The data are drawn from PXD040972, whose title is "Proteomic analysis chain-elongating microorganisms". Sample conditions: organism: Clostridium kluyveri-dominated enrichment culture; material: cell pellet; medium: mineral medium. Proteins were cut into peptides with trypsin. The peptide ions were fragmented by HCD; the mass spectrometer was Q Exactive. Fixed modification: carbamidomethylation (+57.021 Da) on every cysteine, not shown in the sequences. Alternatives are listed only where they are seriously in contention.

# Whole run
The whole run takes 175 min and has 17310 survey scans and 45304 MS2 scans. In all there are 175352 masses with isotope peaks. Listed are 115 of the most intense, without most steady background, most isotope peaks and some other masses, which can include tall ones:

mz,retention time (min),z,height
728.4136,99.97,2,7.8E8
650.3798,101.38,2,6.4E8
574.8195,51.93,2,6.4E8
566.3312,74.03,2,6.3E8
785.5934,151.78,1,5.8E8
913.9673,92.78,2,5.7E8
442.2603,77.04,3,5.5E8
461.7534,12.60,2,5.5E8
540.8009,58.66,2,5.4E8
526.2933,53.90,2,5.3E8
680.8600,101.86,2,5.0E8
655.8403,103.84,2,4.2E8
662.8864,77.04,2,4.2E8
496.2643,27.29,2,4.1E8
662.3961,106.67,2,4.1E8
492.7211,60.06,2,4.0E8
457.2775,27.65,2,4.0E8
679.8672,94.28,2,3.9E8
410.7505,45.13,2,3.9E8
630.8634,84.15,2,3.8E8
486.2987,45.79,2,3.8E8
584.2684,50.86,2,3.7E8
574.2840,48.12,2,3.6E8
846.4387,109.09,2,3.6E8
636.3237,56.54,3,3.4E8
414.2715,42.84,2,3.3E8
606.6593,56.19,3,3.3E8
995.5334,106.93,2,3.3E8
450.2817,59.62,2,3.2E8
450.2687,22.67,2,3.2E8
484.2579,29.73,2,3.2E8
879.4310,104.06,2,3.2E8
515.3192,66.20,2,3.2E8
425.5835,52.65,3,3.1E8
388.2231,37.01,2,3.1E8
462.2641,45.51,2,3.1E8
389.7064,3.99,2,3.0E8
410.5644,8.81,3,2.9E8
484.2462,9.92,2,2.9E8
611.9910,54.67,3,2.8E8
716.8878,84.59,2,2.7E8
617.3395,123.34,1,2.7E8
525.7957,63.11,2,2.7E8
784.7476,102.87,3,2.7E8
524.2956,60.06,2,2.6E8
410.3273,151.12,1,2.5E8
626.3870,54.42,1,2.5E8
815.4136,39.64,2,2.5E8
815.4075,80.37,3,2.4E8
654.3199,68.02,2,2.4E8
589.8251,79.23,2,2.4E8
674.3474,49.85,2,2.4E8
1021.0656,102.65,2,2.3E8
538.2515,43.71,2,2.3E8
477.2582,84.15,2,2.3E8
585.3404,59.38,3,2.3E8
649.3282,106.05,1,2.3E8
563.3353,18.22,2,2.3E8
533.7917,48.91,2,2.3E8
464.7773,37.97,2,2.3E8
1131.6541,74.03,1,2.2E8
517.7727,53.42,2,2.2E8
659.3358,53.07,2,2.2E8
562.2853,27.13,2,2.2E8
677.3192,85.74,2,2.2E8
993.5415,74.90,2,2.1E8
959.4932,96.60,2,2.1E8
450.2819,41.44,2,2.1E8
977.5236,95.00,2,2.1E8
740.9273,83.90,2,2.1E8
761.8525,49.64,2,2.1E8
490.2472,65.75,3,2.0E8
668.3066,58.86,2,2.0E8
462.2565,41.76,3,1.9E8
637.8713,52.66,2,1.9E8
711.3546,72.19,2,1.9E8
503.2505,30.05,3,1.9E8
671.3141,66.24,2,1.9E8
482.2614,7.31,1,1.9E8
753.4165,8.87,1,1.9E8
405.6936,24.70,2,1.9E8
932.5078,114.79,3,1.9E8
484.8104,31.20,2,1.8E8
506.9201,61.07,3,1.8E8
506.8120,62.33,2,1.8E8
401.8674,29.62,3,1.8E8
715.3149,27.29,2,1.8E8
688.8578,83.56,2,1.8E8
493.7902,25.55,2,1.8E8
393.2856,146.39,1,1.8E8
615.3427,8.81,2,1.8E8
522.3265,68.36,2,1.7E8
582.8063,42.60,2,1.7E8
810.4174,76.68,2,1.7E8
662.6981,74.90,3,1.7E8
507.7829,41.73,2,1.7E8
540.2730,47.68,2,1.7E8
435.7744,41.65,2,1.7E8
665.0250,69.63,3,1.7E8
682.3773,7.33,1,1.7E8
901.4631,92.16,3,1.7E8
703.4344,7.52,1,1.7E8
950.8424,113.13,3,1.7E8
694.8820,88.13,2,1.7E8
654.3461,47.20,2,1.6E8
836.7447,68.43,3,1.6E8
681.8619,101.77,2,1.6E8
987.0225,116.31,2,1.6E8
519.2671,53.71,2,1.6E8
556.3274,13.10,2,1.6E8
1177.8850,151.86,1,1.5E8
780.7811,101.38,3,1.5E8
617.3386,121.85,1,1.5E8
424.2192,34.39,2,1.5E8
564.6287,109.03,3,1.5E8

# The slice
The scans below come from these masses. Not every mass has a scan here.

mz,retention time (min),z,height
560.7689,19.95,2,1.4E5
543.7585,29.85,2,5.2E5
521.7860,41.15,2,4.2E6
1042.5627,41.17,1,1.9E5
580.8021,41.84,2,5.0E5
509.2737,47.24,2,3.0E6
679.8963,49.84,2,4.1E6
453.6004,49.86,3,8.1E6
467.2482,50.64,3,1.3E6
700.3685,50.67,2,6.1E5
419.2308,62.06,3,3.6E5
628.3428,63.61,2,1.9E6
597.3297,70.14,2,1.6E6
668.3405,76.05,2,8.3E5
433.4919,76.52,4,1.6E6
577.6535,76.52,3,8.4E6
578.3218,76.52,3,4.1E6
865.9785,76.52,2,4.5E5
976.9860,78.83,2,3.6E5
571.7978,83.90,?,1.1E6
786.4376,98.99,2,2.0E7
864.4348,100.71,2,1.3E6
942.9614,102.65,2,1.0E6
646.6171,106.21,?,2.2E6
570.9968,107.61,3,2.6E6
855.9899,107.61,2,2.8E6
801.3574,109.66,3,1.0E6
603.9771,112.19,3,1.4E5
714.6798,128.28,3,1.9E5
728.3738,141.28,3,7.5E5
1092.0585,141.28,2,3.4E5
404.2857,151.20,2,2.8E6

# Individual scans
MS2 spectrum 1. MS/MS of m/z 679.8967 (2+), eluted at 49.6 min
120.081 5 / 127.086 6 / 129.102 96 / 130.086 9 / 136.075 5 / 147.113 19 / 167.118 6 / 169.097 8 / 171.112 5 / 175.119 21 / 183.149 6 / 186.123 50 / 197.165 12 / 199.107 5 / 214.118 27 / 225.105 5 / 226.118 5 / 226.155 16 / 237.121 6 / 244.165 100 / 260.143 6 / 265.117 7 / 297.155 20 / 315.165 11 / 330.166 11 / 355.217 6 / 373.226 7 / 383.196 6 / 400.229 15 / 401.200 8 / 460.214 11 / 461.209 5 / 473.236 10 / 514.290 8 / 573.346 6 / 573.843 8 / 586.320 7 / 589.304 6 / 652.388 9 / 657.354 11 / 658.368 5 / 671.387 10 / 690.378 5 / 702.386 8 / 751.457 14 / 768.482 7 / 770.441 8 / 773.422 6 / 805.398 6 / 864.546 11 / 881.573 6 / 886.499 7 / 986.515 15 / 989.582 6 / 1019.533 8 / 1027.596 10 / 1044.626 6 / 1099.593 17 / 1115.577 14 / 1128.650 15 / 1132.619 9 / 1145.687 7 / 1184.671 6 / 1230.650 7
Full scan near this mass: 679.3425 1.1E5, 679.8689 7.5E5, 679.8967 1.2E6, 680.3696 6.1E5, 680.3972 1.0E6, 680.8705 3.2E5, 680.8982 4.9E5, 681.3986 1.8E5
Match: NVTYIVIRPQR
Match confidence: 99%
Competing matches: none close
Peak identities:
ion	m/z
imm Y	136.08
y1+	175.12
a2+	186.12
b2+	214.12
b3-H2O+	297.16
b3+	315.17
y3+	400.23
b4-H2O+	460.21
b4-NH3+	461.21
y9++	573.35
y9++ iso1	573.84
y5-NH3+	652.39
precursor-NH3++	671.39
b6+	690.38
y6-NH3+	751.46
y6+	768.48
y7-NH3+	864.55
y7+	881.57
y8-NH3+	1027.60
y8+	1044.63
y9-NH3+	1128.65
y9+	1145.69
b10+	1184.67

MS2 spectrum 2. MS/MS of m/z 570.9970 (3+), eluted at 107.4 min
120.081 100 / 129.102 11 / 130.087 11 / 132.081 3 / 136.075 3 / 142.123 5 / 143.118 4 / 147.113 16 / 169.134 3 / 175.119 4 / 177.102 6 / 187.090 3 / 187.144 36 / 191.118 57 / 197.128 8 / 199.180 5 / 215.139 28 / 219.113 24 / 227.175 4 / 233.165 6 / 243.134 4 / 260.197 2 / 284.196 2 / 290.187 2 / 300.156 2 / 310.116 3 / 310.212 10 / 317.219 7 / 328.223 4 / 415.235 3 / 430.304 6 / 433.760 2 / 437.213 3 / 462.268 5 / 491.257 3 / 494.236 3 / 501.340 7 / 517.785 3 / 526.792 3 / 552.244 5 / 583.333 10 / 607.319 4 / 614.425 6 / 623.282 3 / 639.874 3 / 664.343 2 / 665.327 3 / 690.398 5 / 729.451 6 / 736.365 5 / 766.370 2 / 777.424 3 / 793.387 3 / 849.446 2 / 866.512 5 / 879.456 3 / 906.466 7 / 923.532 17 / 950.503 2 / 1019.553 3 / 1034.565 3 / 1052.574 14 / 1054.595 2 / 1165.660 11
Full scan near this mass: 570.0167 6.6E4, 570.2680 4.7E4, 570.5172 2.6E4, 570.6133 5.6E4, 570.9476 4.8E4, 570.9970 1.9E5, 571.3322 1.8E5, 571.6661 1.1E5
Match: AFITILEGHDIALGIK
Match confidence: 99%
Competing matches: none close
Peak identities:
ion	m/z
imm F	120.08
y1-H2O+	129.10
y1-NH3+	130.09
y1+	147.11
int(IT-CO)	187.14
a2+	191.12
int(IT-H2O)	197.13
int(IL-CO)	199.18
int(IT)	215.14
b2+	219.11
int(IL)	227.18
int(LE)	243.13
y2+	260.20
int(LGI)	284.20
int(LEG)	300.16
int(GHD)	310.12
int(ITI-H2O)	310.21
y3+	317.22
int(ITI)	328.22
b4-H2O+	415.24
y4+	430.30
y8++	433.76
int(LEGH)	437.21
y9++	462.27
y5+	501.34
y10-H2O++	517.79
y10++	526.79
y11++	583.33
y6+	614.43
y12++	639.87
y13++	690.40
y7+	729.45
y8+	866.51
y9+	923.53
y10-H2O+	1034.57
y10+	1052.57
y11+	1165.66

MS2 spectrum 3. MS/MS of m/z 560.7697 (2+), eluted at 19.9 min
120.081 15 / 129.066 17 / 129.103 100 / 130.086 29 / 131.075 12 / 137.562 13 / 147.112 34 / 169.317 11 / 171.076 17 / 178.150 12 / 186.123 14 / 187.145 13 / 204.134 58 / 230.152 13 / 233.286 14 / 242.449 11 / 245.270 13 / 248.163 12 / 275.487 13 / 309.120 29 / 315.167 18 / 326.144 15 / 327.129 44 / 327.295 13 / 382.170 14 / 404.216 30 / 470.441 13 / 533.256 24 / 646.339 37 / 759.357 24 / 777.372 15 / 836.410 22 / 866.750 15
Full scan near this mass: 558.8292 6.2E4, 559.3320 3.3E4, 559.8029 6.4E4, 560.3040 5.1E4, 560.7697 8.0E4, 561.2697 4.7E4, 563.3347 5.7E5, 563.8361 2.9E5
Match: QSQMLEAEGK
Match confidence: 99%
Competing matches: none close
Peak identities:
ion	m/z
y1-H2O+	129.10
y1-NH3+	130.09
y1+	147.11
y2-H2O+	186.12
y2+	204.13
y3-H2O+	315.17
b3-H2O+	326.14
b3-NH3+	327.13
y4+	404.22
y5+	533.26
y6+	646.34
y7+	777.37

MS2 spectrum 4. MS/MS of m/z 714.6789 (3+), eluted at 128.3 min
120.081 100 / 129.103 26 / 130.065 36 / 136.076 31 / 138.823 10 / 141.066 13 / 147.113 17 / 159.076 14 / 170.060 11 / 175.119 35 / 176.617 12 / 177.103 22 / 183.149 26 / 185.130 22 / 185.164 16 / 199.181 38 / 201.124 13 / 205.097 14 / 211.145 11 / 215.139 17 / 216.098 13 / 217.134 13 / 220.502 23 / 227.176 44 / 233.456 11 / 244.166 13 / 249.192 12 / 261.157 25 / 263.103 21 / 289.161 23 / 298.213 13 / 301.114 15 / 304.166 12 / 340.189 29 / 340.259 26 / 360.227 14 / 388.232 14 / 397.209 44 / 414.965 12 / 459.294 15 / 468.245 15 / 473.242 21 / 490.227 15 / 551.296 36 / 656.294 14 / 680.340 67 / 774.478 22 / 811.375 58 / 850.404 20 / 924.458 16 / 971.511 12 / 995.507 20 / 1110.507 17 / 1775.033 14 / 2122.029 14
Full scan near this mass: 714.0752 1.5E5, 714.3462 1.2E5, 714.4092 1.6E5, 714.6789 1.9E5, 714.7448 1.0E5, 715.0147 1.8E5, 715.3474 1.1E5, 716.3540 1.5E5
Match: LDQSETPLFDALMEYVNR via the M+1 peak
Match confidence: 99%
Competing matches: none close
Peak identities:
ion	m/z
imm F	120.08
imm Y	136.08
y1+	175.12
a2+	201.12
y2+	289.16
y3+	388.23
int(PLFD)	473.24
y4+	551.30
b6-H2O+	656.29
y5+	680.34
y6+	811.38
y7+	924.46
y8+	995.51
y9+	1110.51

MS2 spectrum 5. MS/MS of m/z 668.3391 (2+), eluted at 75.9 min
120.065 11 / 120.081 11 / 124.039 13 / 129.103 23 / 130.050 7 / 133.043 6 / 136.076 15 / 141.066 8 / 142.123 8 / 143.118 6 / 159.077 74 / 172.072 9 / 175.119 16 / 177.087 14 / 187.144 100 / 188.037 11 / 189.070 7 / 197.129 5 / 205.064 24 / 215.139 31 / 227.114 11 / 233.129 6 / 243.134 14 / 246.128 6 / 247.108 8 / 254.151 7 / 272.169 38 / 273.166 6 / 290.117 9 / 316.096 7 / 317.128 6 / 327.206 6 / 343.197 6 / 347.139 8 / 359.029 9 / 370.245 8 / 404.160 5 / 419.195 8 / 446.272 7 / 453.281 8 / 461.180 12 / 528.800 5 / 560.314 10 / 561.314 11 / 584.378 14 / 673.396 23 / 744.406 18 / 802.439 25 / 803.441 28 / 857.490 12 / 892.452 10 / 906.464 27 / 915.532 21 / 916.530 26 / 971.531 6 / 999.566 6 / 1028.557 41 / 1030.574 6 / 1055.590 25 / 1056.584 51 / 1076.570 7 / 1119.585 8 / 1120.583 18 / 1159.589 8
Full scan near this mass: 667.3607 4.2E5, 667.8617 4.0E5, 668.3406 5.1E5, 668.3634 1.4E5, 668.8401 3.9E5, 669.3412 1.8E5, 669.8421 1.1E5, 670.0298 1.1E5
Match: KGLATLCIGGGMGT
Match confidence: 99%
Competing matches: none close
Peak identities:
ion	m/z
y1+	120.07
imm C(cam)	133.04
y2-H2O+	159.08
int(GGG)	172.07
y2+	177.09
y3-H2O+	290.12
int(GLAT)	343.20
y4-H2O+	347.14
b4+	370.25
y5-H2O+	404.16
b5-H2O+	453.28
y6-H2O+	461.18
b6+	584.38
b7+	744.41
b8+	857.49
b10+	971.53
b11+	1028.56
b12+	1159.59

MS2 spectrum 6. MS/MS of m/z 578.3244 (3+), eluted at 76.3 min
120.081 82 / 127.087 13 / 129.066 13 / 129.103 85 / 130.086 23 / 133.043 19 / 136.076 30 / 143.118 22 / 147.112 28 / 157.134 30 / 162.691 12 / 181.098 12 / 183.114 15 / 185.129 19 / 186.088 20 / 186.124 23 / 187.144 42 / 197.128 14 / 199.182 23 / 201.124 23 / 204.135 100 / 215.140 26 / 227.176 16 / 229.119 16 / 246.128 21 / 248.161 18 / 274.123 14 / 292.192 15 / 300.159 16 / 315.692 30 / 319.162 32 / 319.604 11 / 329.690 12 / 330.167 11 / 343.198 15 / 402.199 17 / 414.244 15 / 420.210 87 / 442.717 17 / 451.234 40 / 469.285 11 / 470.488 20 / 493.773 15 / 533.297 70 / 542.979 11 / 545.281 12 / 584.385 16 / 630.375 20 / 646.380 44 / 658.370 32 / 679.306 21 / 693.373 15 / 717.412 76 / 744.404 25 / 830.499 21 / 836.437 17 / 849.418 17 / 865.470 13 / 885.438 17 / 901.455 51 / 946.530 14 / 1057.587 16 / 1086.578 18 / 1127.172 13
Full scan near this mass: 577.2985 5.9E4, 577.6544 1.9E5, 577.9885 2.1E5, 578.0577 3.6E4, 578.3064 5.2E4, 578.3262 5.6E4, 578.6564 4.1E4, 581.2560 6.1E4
Match: RKEMLQDIAILTDGK via the M+2 peak
Match confidence: 99%
Competing matches: none close
Peak identities:
ion	m/z
y1-H2O+	129.10
y1-NH3+	130.09
y1+	147.11
int(IA-CO)	157.13
int(IA)	185.13
y2-H2O+	186.12
int(LT-CO)	187.14
int(LT-H2O)	197.13
int(IL-CO)	199.18
int(DI-CO)	201.12
y2+	204.14
int(LT)	215.14
int(IL)	227.18
int(DI)	229.12
y3+	319.16
b5++	329.69
int(LTD)	330.17
y4-H2O+	402.20
b3+	414.24
y4+	420.21
b7-NH3++	442.72
b7++	451.23
y5+	533.30
b4+	545.28
a5+	630.38
y6+	646.38
b5+	658.37
y7+	717.41
y8+	830.50
b7+	901.46

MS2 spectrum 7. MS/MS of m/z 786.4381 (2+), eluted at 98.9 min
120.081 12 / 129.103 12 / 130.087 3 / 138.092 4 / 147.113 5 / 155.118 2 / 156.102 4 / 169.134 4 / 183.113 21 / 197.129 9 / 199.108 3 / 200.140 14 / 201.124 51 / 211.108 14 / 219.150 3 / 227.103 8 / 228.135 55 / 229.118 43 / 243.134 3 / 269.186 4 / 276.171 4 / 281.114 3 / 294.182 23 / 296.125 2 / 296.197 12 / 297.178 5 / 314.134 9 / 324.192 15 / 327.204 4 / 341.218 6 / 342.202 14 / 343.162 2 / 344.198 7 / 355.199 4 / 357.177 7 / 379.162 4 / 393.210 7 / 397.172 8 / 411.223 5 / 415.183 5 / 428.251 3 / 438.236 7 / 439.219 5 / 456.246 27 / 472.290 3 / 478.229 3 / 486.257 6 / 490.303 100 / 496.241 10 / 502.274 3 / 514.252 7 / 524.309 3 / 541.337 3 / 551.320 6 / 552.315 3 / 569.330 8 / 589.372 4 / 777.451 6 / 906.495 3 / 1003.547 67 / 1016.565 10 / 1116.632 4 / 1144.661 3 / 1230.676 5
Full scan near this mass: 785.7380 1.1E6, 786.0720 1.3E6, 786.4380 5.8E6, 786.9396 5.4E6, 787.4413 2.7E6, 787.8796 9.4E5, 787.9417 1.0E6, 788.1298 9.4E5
Match: EVINIPESTVPVFK
Match confidence: 99%
Competing matches: none close
Peak identities:
ion	m/z
imm F	120.08
y1-H2O+	129.10
y1-NH3+	130.09
y1+	147.11
int(VP-CO)	169.13
int(VP)	197.13
int(PE-CO)	199.11
int(IN-CO)	200.14
a2+	201.12
b2-H2O+	211.11
int(PE)	227.10
int(IN)	228.14
b2+	229.12
y2-H2O+	276.17
y2+	294.18
int(PES-H2O)	296.13
int(VPV)	296.20
int(PES)	314.13
b3-H2O+	324.19
int(VIN)	327.20
int(INI)	341.22
b3+	342.20
int(PVF)	344.20
int(PEST)	415.18
a4+	428.25
b4-H2O+	438.24
b4-NH3+	439.22
b4+	456.25
y4-H2O+	472.29
y4+	490.30
y9++	502.27
int(PESTV)	514.25
a5+	541.34
b5-H2O+	551.32
b5+	569.33
y5+	589.37
y7+	777.45
y8+	906.50
y9+	1003.55
y10+	1116.63
y11+	1230.68

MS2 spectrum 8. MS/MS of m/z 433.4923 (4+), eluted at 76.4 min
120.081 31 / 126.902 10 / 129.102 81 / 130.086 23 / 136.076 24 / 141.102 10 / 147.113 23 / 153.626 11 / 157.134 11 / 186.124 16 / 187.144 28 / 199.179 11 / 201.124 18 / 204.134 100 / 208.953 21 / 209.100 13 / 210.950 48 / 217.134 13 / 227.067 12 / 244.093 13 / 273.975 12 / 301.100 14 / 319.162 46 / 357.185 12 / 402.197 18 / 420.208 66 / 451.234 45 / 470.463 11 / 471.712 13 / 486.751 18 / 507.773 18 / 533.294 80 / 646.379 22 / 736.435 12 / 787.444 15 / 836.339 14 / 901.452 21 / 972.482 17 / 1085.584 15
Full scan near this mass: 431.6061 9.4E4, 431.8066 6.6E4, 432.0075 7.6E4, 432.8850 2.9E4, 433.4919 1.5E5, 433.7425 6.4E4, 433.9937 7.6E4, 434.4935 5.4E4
Match: RKEMLQDIAILTDGK
Match confidence: 99%
Competing matches: none close
Peak identities:
ion	m/z
y1-H2O+	129.10
y1-NH3+	130.09
y1+	147.11
y2-H2O+	186.12
y2+	204.13
int(QD)	244.09
y3+	319.16
y4-H2O+	402.20
y4+	420.21
b7++	451.23
b8++	507.77
y5+	533.29
y6+	646.38
b7+	901.45
b9+	1085.58

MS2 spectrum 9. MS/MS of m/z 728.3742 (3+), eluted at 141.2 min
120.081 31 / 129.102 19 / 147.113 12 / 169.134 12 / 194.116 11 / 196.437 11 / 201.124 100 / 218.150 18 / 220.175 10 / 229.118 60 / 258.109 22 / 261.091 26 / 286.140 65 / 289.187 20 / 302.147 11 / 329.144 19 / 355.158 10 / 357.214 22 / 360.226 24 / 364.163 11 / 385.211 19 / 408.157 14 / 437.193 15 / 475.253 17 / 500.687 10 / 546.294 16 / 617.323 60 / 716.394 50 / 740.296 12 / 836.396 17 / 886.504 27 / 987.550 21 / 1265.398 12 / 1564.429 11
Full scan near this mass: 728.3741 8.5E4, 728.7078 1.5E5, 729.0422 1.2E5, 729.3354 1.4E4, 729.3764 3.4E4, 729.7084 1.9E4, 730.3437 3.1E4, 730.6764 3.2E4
Match: DLGVMEFFSVATGIVAADAAAK
Match confidence: 99%
Competing matches: none close
Peak identities:
ion	m/z
imm F	120.08
y1-H2O+	129.10
y1+	147.11
a2+	201.12
y2+	218.15
b2+	229.12
int(AAD)	258.11
int(ME)	261.09
b3+	286.14
y3+	289.19
int(AADA)	329.14
a4+	357.21
y4+	360.23
b4+	385.21
int(MEF)	408.16
y5+	475.25
y6+	546.29
y7+	617.32
y8+	716.39
y10+	886.50
y11+	987.55

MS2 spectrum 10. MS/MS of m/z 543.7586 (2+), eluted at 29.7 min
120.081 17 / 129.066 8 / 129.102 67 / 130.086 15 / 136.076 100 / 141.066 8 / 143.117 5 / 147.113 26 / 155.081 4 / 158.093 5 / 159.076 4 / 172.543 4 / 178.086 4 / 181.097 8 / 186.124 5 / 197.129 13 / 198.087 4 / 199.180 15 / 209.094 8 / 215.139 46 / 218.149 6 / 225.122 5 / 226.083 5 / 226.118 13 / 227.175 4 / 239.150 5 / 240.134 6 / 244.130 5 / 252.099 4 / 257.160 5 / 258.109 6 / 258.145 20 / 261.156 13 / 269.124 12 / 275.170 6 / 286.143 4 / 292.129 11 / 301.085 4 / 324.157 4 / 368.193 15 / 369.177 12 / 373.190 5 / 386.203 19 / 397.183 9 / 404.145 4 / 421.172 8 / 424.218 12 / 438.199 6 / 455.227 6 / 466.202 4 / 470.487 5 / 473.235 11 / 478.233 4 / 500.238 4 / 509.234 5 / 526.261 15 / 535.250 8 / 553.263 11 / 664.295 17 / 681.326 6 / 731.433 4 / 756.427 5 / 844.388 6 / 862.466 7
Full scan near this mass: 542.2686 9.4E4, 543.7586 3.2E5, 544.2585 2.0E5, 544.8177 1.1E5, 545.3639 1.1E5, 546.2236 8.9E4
Match: ELYQEYNK
Match confidence: 98%
Competing matches: none close
Peak identities:
ion	m/z
y1-H2O+	129.10
y1-NH3+	130.09
imm Y	136.08
y1+	147.11
a2+	215.14
b2-H2O+	225.12
y2-NH3+	244.13
y2+	261.16
int(YQE)	421.17
y3+	424.22
precursor-NH3++	535.25
y4+	553.26
y5-NH3+	664.30
y5+	681.33
y6+	844.39

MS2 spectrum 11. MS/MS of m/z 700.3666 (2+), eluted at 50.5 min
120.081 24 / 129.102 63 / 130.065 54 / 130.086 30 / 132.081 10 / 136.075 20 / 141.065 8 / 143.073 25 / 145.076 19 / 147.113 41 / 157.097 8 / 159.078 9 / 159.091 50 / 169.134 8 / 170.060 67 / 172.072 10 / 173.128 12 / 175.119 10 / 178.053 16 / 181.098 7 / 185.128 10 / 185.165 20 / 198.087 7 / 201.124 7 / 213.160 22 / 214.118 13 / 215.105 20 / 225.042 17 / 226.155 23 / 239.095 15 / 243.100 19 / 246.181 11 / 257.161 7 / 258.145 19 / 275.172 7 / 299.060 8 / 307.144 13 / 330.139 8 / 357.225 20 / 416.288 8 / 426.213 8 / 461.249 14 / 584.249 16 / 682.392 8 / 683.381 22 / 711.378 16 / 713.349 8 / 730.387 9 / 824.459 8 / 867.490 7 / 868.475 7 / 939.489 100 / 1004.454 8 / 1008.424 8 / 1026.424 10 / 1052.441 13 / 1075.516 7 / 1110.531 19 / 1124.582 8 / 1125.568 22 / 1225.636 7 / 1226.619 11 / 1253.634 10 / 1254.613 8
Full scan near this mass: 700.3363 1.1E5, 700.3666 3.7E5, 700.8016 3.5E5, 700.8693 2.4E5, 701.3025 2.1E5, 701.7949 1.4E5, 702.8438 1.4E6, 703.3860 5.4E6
Match: SLRPQEIDWQK
Match confidence: 95%
Competing matches: none close
Peak identities:
ion	m/z
y1-H2O+	129.10
y1-NH3+	130.09
y1+	147.11
imm W	159.09
a2+	173.13
b2+	201.12
y2-H2O+	257.16
y2-NH3+	258.15
y2+	275.17
b3+	357.23
y3+	461.25
a6+	683.38
b6+	711.38
b7+	824.46
b8+	939.49
b9+	1125.57
a10+	1225.64
b10+	1253.63

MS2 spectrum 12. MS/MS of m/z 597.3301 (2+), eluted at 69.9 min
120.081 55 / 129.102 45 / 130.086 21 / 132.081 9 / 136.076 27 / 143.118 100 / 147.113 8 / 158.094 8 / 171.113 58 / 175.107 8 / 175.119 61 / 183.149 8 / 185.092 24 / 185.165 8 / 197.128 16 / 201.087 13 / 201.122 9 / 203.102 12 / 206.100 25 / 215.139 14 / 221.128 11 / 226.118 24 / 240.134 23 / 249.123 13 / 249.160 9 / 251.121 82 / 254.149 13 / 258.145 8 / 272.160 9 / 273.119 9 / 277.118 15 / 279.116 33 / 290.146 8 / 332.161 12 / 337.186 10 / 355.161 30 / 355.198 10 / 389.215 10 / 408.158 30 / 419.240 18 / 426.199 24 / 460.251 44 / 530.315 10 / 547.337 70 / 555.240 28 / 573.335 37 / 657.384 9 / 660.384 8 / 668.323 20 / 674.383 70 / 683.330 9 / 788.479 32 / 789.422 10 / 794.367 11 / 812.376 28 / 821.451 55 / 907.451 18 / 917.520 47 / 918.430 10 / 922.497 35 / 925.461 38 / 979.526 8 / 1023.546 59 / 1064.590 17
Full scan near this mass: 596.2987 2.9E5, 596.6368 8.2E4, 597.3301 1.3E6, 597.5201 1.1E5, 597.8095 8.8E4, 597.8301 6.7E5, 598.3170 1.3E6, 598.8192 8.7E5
Match: AVTTFTIAVDR
Match confidence: 99%
Competing matches: none close
Peak identities:
ion	m/z
imm F	120.08
a2+	143.12
y1-NH3+	158.09
b2+	171.11
y1+	175.12
b3-H2O+	254.15
b3+	272.16
y2-NH3+	273.12
y2+	290.15
b4-H2O+	355.20
y3+	389.22
y4+	460.25
y5+	573.34
y6+	674.38
y7+	821.45
y8+	922.50
y9+	1023.55

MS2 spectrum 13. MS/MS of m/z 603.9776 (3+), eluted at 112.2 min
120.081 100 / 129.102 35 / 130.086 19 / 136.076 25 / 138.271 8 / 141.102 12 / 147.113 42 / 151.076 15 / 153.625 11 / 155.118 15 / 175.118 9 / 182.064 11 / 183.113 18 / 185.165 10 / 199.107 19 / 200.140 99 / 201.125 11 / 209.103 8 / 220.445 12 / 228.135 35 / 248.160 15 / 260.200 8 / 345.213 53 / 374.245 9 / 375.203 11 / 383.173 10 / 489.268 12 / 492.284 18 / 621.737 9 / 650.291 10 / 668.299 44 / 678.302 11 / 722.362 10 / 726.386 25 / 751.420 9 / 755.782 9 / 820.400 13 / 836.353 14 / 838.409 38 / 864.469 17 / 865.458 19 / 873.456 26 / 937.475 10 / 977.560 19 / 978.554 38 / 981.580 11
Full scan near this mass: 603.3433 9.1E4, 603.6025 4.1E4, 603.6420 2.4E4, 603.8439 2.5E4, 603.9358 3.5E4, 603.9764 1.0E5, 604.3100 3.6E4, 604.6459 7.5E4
Match: HSGTLGDLGVFSFFPTK
Match confidence: 99%
Competing matches: none close
Peak identities:
ion	m/z
imm F	120.08
y1-H2O+	129.10
y1-NH3+	130.09
y1+	147.11
int(PT)	199.11
y2+	248.16
y3+	345.21
b4+	383.17
y4+	492.28
b7-H2O+	650.29
b7+	668.30
y6+	726.39
b9-H2O+	820.40
b9+	838.41
y7+	873.46
b10+	937.48

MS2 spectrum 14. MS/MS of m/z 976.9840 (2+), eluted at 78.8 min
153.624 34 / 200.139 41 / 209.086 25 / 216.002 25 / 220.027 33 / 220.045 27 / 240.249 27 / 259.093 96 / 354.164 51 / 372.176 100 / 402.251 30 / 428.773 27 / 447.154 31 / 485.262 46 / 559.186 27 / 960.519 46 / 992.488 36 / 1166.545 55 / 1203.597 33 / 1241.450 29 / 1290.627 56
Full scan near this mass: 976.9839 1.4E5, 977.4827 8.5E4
Match: EEILLSTSSGSGLM[Oxidation]EGAVR via the M+1 peak
Match confidence: 90%
Competing matches: none close
Peak identities:
ion	m/z
b2+	259.09
b3-H2O+	354.16
b3+	372.18
y4+	402.25
b4+	485.26
y10+	992.49
y12+	1166.55
y13-CH4SO+	1203.60
y14-CH4SO+	1290.63

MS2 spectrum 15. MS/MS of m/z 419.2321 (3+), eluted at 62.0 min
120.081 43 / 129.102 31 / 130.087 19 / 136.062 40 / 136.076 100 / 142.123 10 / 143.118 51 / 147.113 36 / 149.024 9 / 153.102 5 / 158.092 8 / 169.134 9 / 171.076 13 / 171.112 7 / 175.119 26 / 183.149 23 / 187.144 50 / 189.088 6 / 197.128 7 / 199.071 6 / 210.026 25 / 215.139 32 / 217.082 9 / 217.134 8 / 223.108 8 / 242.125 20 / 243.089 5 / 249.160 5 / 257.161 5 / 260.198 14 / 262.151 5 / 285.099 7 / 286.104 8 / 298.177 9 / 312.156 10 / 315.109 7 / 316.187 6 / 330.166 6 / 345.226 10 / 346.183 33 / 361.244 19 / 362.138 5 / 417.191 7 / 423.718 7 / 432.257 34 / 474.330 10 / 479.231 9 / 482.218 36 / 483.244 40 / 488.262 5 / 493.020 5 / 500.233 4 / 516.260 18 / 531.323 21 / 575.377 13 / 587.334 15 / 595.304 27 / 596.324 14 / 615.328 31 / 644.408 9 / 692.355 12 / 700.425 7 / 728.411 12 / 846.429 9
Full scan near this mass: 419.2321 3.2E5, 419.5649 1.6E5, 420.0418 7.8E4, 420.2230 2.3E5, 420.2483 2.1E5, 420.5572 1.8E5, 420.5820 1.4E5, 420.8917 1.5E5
Match: LTDSTYTITIK
Match confidence: 99%
Competing matches: none close
Peak identities:
ion	m/z
y1-H2O+	129.10
y1-NH3+	130.09
imm Y	136.08
y1+	147.11
a2+	187.14
b2-H2O+	197.13
b2+	215.14
y2+	260.20
int(TIT-H2O)	298.18
b3-H2O+	312.16
int(TIT)	316.19
b3+	330.17
y3+	361.24
y4+	474.33
b5-H2O+	500.23
y5+	575.38

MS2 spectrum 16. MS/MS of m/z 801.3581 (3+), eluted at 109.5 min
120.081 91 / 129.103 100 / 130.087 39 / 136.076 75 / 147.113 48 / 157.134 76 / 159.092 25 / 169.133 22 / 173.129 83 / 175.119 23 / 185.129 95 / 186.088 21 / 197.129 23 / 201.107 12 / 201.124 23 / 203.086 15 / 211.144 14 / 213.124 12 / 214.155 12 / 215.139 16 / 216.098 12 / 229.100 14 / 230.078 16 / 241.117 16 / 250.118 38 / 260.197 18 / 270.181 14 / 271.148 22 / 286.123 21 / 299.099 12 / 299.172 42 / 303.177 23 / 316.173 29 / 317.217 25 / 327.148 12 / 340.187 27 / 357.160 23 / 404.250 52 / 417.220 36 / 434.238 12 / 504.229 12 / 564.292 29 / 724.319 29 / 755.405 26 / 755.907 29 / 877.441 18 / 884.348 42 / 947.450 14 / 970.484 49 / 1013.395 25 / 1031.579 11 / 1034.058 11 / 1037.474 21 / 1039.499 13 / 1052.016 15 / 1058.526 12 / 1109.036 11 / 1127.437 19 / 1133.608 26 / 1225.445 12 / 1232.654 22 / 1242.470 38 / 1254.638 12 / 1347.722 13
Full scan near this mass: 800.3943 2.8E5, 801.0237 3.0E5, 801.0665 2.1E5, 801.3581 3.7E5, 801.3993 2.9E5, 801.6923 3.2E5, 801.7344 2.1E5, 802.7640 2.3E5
Match: no peptide assigned

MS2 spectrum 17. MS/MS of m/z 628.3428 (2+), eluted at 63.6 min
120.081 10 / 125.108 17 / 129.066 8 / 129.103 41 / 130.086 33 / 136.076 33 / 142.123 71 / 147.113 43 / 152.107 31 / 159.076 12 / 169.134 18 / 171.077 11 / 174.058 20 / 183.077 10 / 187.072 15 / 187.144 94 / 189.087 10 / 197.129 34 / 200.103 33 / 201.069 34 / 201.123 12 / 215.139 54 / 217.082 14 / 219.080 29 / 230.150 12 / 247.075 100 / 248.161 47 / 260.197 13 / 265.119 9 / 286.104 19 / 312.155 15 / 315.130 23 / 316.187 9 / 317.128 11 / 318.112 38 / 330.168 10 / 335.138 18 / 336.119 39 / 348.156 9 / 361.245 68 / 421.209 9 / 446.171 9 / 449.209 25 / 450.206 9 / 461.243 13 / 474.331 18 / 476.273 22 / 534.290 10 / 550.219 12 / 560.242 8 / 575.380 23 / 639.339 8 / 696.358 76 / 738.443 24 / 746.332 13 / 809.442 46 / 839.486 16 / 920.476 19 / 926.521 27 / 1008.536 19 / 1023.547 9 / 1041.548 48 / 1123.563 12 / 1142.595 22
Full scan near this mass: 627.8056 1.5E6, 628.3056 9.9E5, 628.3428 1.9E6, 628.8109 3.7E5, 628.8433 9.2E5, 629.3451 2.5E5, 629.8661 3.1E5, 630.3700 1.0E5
Same neutral mass as scan 15, at another charge, but 2 min later. Shared peaks include that scan's b2+, b3+, y1+, y2+, y3+, y4+ and y5+.
Match: LTDSTYTITIK
Match confidence: 99%
Competing matches: none close
Peak identities:
ion	m/z
y1-H2O+	129.10
y1-NH3+	130.09
imm Y	136.08
y1+	147.11
a2+	187.14
b2-H2O+	197.13
b2+	215.14
y2+	260.20
b3-H2O+	312.16
int(TIT)	316.19
b3+	330.17
y3+	361.25
y4+	474.33
y5+	575.38
y6+	738.44
y7+	839.49
y8+	926.52
y9-H2O+	1023.55
y9+	1041.55
y10+	1142.60

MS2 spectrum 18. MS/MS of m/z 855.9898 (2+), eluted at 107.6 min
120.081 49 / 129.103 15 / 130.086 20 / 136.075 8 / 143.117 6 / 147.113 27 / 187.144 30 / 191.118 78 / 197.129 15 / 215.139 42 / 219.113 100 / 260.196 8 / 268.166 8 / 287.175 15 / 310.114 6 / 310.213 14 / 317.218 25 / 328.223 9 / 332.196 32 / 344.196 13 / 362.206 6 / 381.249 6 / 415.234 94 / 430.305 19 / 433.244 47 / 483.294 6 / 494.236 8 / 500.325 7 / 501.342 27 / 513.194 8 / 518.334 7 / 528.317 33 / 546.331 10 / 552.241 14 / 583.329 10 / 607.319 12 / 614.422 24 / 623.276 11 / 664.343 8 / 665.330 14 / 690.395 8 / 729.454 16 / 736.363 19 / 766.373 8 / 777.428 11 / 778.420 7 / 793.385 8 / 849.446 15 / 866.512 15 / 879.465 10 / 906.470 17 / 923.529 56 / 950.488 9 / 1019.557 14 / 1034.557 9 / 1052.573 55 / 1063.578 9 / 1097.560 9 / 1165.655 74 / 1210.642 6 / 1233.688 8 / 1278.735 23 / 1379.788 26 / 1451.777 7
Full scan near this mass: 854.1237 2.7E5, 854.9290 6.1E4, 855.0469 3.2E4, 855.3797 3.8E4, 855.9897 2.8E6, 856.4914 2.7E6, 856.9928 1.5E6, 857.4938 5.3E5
The same neutral mass as scan 2, in a different charge state and at about the same time. Shared peaks include scan 2's y6+, y7+, y8+, y9+, y10+, y11+, y11++ and y13++.
Match: AFITILEGHDIALGIK
Match confidence: 99%
Competing matches: none close
Peak identities:
ion	m/z
imm F	120.08
y1-H2O+	129.10
y1-NH3+	130.09
y1+	147.11
int(IT-CO)	187.14
a2+	191.12
int(IT-H2O)	197.13
int(IT)	215.14
b2+	219.11
y2+	260.20
int(GHD)	310.11
int(ITI-H2O)	310.21
y3+	317.22
int(ITI)	328.22
b3+	332.20
int(FIT-H2O)	344.20
int(FIT)	362.21
b4-H2O+	415.23
y4+	430.31
b4+	433.24
y5+	501.34
a5+	518.33
b5-H2O+	528.32
b5+	546.33
y11++	583.33
y6+	614.42
y13++	690.40
y7+	729.45
y8+	866.51
y9+	923.53
y10-H2O+	1034.56
y10+	1052.57
b10+	1097.56
y11+	1165.66
b11+	1210.64
y12+	1278.74
y13+	1379.79
b14+	1451.78

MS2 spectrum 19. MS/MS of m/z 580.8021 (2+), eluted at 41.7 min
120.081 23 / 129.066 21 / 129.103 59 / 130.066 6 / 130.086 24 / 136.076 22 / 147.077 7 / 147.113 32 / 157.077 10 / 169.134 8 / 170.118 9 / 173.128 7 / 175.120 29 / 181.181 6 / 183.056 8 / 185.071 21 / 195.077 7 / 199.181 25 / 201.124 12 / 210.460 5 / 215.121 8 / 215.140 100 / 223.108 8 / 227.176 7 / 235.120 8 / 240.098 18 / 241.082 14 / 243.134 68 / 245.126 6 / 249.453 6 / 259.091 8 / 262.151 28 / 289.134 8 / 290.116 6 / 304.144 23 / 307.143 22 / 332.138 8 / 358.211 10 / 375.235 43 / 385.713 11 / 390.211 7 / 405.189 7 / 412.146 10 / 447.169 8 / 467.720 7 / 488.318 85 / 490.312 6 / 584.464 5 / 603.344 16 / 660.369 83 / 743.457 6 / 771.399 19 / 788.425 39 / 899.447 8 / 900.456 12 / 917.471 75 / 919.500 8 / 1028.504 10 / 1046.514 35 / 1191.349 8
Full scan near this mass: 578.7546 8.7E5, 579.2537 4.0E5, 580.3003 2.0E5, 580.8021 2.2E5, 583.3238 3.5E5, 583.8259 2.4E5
Match: IEEQGDILSR via the M+1 peak
Match confidence: 99%
Competing matches: none close
Peak identities:
ion	m/z
int(LS-CO)	173.13
y1+	175.12
int(IL-CO)	199.18
int(LS)	201.12
a2+	215.14
int(IL)	227.18
int(EE-H2O)	241.08
b2+	243.13
y2-NH3+	245.13
int(EE)	259.09
y2+	262.15
y3-NH3+	358.21
y3+	375.24
y7-H2O++	385.71
y4+	488.32
y5+	603.34
y6+	660.37
y7-NH3+	771.40
y7+	788.43
y8+	917.47
y9-H2O+	1028.50
y9+	1046.51

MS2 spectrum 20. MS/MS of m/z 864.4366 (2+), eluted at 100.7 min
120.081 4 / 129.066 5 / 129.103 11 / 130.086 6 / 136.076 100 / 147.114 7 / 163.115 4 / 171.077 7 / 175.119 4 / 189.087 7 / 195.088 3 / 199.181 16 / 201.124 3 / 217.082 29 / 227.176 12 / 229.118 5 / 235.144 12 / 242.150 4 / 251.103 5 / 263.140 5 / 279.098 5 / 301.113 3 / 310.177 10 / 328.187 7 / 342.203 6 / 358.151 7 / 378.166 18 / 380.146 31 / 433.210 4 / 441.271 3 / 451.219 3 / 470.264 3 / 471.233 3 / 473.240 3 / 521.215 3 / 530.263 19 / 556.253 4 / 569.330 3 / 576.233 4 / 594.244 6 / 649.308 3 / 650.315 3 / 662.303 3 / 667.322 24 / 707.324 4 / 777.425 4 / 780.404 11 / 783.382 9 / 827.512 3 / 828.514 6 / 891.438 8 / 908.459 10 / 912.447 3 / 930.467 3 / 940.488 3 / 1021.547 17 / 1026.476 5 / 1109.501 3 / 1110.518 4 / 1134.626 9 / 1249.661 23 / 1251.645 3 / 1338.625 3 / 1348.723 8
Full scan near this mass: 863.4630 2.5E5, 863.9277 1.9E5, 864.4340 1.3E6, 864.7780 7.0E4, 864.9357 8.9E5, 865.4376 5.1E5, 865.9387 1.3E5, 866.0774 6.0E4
Match: LIVDLM[Oxidation]NEGGLSYMR via the M+1 peak
Match confidence: 60%
Competing matches: something unlisted 40%
Peak identities:
ion	m/z
imm Y	136.08
y1+	175.12
a2+	199.18
b2+	227.18
int(NEG)	301.11
int(IVD)	328.19
b4+	441.27
y4+	556.25
y7+	783.38
y9+	1026.48
y10-CH4SO+	1109.50

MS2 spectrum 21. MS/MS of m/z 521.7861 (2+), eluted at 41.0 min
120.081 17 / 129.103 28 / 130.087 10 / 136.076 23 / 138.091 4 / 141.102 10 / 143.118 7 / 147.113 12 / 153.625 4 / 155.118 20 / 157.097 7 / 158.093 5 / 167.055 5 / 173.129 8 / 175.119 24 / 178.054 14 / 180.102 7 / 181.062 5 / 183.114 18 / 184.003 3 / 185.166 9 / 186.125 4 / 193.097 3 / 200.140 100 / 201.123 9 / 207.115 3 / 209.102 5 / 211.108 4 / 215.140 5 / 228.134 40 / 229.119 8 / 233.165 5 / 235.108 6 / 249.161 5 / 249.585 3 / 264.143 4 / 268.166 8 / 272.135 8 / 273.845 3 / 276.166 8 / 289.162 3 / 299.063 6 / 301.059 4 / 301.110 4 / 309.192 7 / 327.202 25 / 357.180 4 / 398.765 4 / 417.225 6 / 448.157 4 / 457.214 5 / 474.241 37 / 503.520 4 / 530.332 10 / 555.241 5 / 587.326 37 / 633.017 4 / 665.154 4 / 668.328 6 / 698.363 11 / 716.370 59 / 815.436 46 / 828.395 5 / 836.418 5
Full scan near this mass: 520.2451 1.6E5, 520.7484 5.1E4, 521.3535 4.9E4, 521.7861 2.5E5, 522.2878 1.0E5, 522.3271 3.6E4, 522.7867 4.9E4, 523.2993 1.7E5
Match: NLVELGGANR
Match confidence: 99%
Competing matches: none close
Peak identities:
ion	m/z
y1-NH3+	158.09
y1+	175.12
a2+	200.14
int(VE-CO)	201.12
b2-NH3+	211.11
b2+	228.13
int(VE)	229.12
y2-NH3+	272.14
y2+	289.16
b3-H2O+	309.19
b3+	327.20
int(ELGG)	357.18
y5-NH3+	457.21
y5+	474.24
y6+	587.33
y7-H2O+	698.36
y7+	716.37
y8+	815.44

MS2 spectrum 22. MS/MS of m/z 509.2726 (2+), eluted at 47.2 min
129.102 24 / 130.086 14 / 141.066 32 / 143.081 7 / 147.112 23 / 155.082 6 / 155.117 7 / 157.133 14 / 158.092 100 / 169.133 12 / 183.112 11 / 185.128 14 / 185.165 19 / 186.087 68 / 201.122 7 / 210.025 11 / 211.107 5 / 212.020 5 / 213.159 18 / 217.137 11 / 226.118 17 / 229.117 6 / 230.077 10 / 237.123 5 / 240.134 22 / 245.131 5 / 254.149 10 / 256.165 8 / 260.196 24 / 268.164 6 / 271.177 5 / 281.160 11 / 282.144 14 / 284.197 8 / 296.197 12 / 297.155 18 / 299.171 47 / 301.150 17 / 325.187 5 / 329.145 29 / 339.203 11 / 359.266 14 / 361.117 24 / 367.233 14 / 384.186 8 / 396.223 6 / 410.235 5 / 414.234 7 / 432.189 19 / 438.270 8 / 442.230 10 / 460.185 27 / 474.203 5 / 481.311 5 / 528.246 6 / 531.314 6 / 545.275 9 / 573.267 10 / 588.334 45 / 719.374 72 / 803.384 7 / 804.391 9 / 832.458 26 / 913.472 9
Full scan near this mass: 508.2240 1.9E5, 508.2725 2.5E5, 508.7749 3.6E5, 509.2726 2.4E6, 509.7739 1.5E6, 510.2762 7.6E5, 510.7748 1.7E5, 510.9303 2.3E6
Match: NAIMGGDVIK
Match confidence: 99%
Competing matches: none close
Peak identities:
ion	m/z
y1-H2O+	129.10
y1-NH3+	130.09
y1+	147.11
int(AI-CO)	157.13
a2+	158.09
int(AI)	185.13
int(VI-CO)	185.17
b2+	186.09
int(VI)	213.16
int(IM-CO)	217.14
int(GGD)	230.08
int(IM)	245.13
y2+	260.20
a3+	271.18
b3-H2O+	281.16
b3-NH3+	282.14
b3+	299.17
int(GGDV)	329.15
y3+	359.27
int(MGGD)	361.12
y5+	531.31
y6+	588.33
y7+	719.37
y8+	832.46

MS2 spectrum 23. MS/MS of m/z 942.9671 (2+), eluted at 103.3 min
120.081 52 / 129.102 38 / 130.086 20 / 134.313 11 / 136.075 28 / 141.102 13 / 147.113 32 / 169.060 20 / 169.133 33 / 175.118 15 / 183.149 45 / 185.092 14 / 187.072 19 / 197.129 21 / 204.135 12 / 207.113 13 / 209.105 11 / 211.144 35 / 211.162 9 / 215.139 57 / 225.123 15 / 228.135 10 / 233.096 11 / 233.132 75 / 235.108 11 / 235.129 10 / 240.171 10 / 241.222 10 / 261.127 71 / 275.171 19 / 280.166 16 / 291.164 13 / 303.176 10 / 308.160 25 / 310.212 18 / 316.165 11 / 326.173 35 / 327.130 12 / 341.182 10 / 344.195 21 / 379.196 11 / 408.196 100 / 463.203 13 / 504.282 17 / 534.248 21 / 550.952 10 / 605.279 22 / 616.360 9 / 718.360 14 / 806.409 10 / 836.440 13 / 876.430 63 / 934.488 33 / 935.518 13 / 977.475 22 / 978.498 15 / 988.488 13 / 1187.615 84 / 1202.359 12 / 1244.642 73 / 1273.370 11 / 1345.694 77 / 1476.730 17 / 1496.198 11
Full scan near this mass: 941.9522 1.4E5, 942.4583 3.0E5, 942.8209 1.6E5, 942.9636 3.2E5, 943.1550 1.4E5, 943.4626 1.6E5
Match: no peptide assigned

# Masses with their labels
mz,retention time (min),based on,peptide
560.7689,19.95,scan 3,QSQMLEAEGK
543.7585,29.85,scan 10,ELYQEYNK
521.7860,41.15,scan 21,NLVELGGANR
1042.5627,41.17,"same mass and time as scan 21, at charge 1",NLVELGGANR
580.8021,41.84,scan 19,IEEQGDILSR via the M+1 peak
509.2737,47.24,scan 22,NAIMGGDVIK
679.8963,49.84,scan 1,NVTYIVIRPQR
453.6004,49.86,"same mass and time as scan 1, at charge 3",NVTYIVIRPQR
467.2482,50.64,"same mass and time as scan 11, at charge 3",SLRPQEIDWQK
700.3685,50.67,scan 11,SLRPQEIDWQK
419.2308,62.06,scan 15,LTDSTYTITIK
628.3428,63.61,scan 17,LTDSTYTITIK
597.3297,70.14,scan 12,AVTTFTIAVDR
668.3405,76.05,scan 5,KGLATLCIGGGMGT
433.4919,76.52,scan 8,RKEMLQDIAILTDGK
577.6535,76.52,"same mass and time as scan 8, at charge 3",RKEMLQDIAILTDGK
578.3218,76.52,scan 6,RKEMLQDIAILTDGK via the M+2 peak
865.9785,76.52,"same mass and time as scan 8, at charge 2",RKEMLQDIAILTDGK
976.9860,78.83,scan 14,EEILLSTSSGSGLM[Oxidation]EGAVR via the M+1 peak
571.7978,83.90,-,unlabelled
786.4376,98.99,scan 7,EVINIPESTVPVFK
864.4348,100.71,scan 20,LIVDLM[Oxidation]NEGGLSYMR via the M+1 peak (uncertain)
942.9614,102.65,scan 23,unlabelled
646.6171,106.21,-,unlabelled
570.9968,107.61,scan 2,AFITILEGHDIALGIK
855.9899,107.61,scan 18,AFITILEGHDIALGIK
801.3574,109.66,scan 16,unlabelled
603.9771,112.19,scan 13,HSGTLGDLGVFSFFPTK
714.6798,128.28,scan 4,LDQSETPLFDALMEYVNR via the M+1 peak
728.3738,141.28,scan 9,DLGVMEFFSVATGIVAADAAAK
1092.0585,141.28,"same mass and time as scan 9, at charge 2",DLGVMEFFSVATGIVAADAAAK
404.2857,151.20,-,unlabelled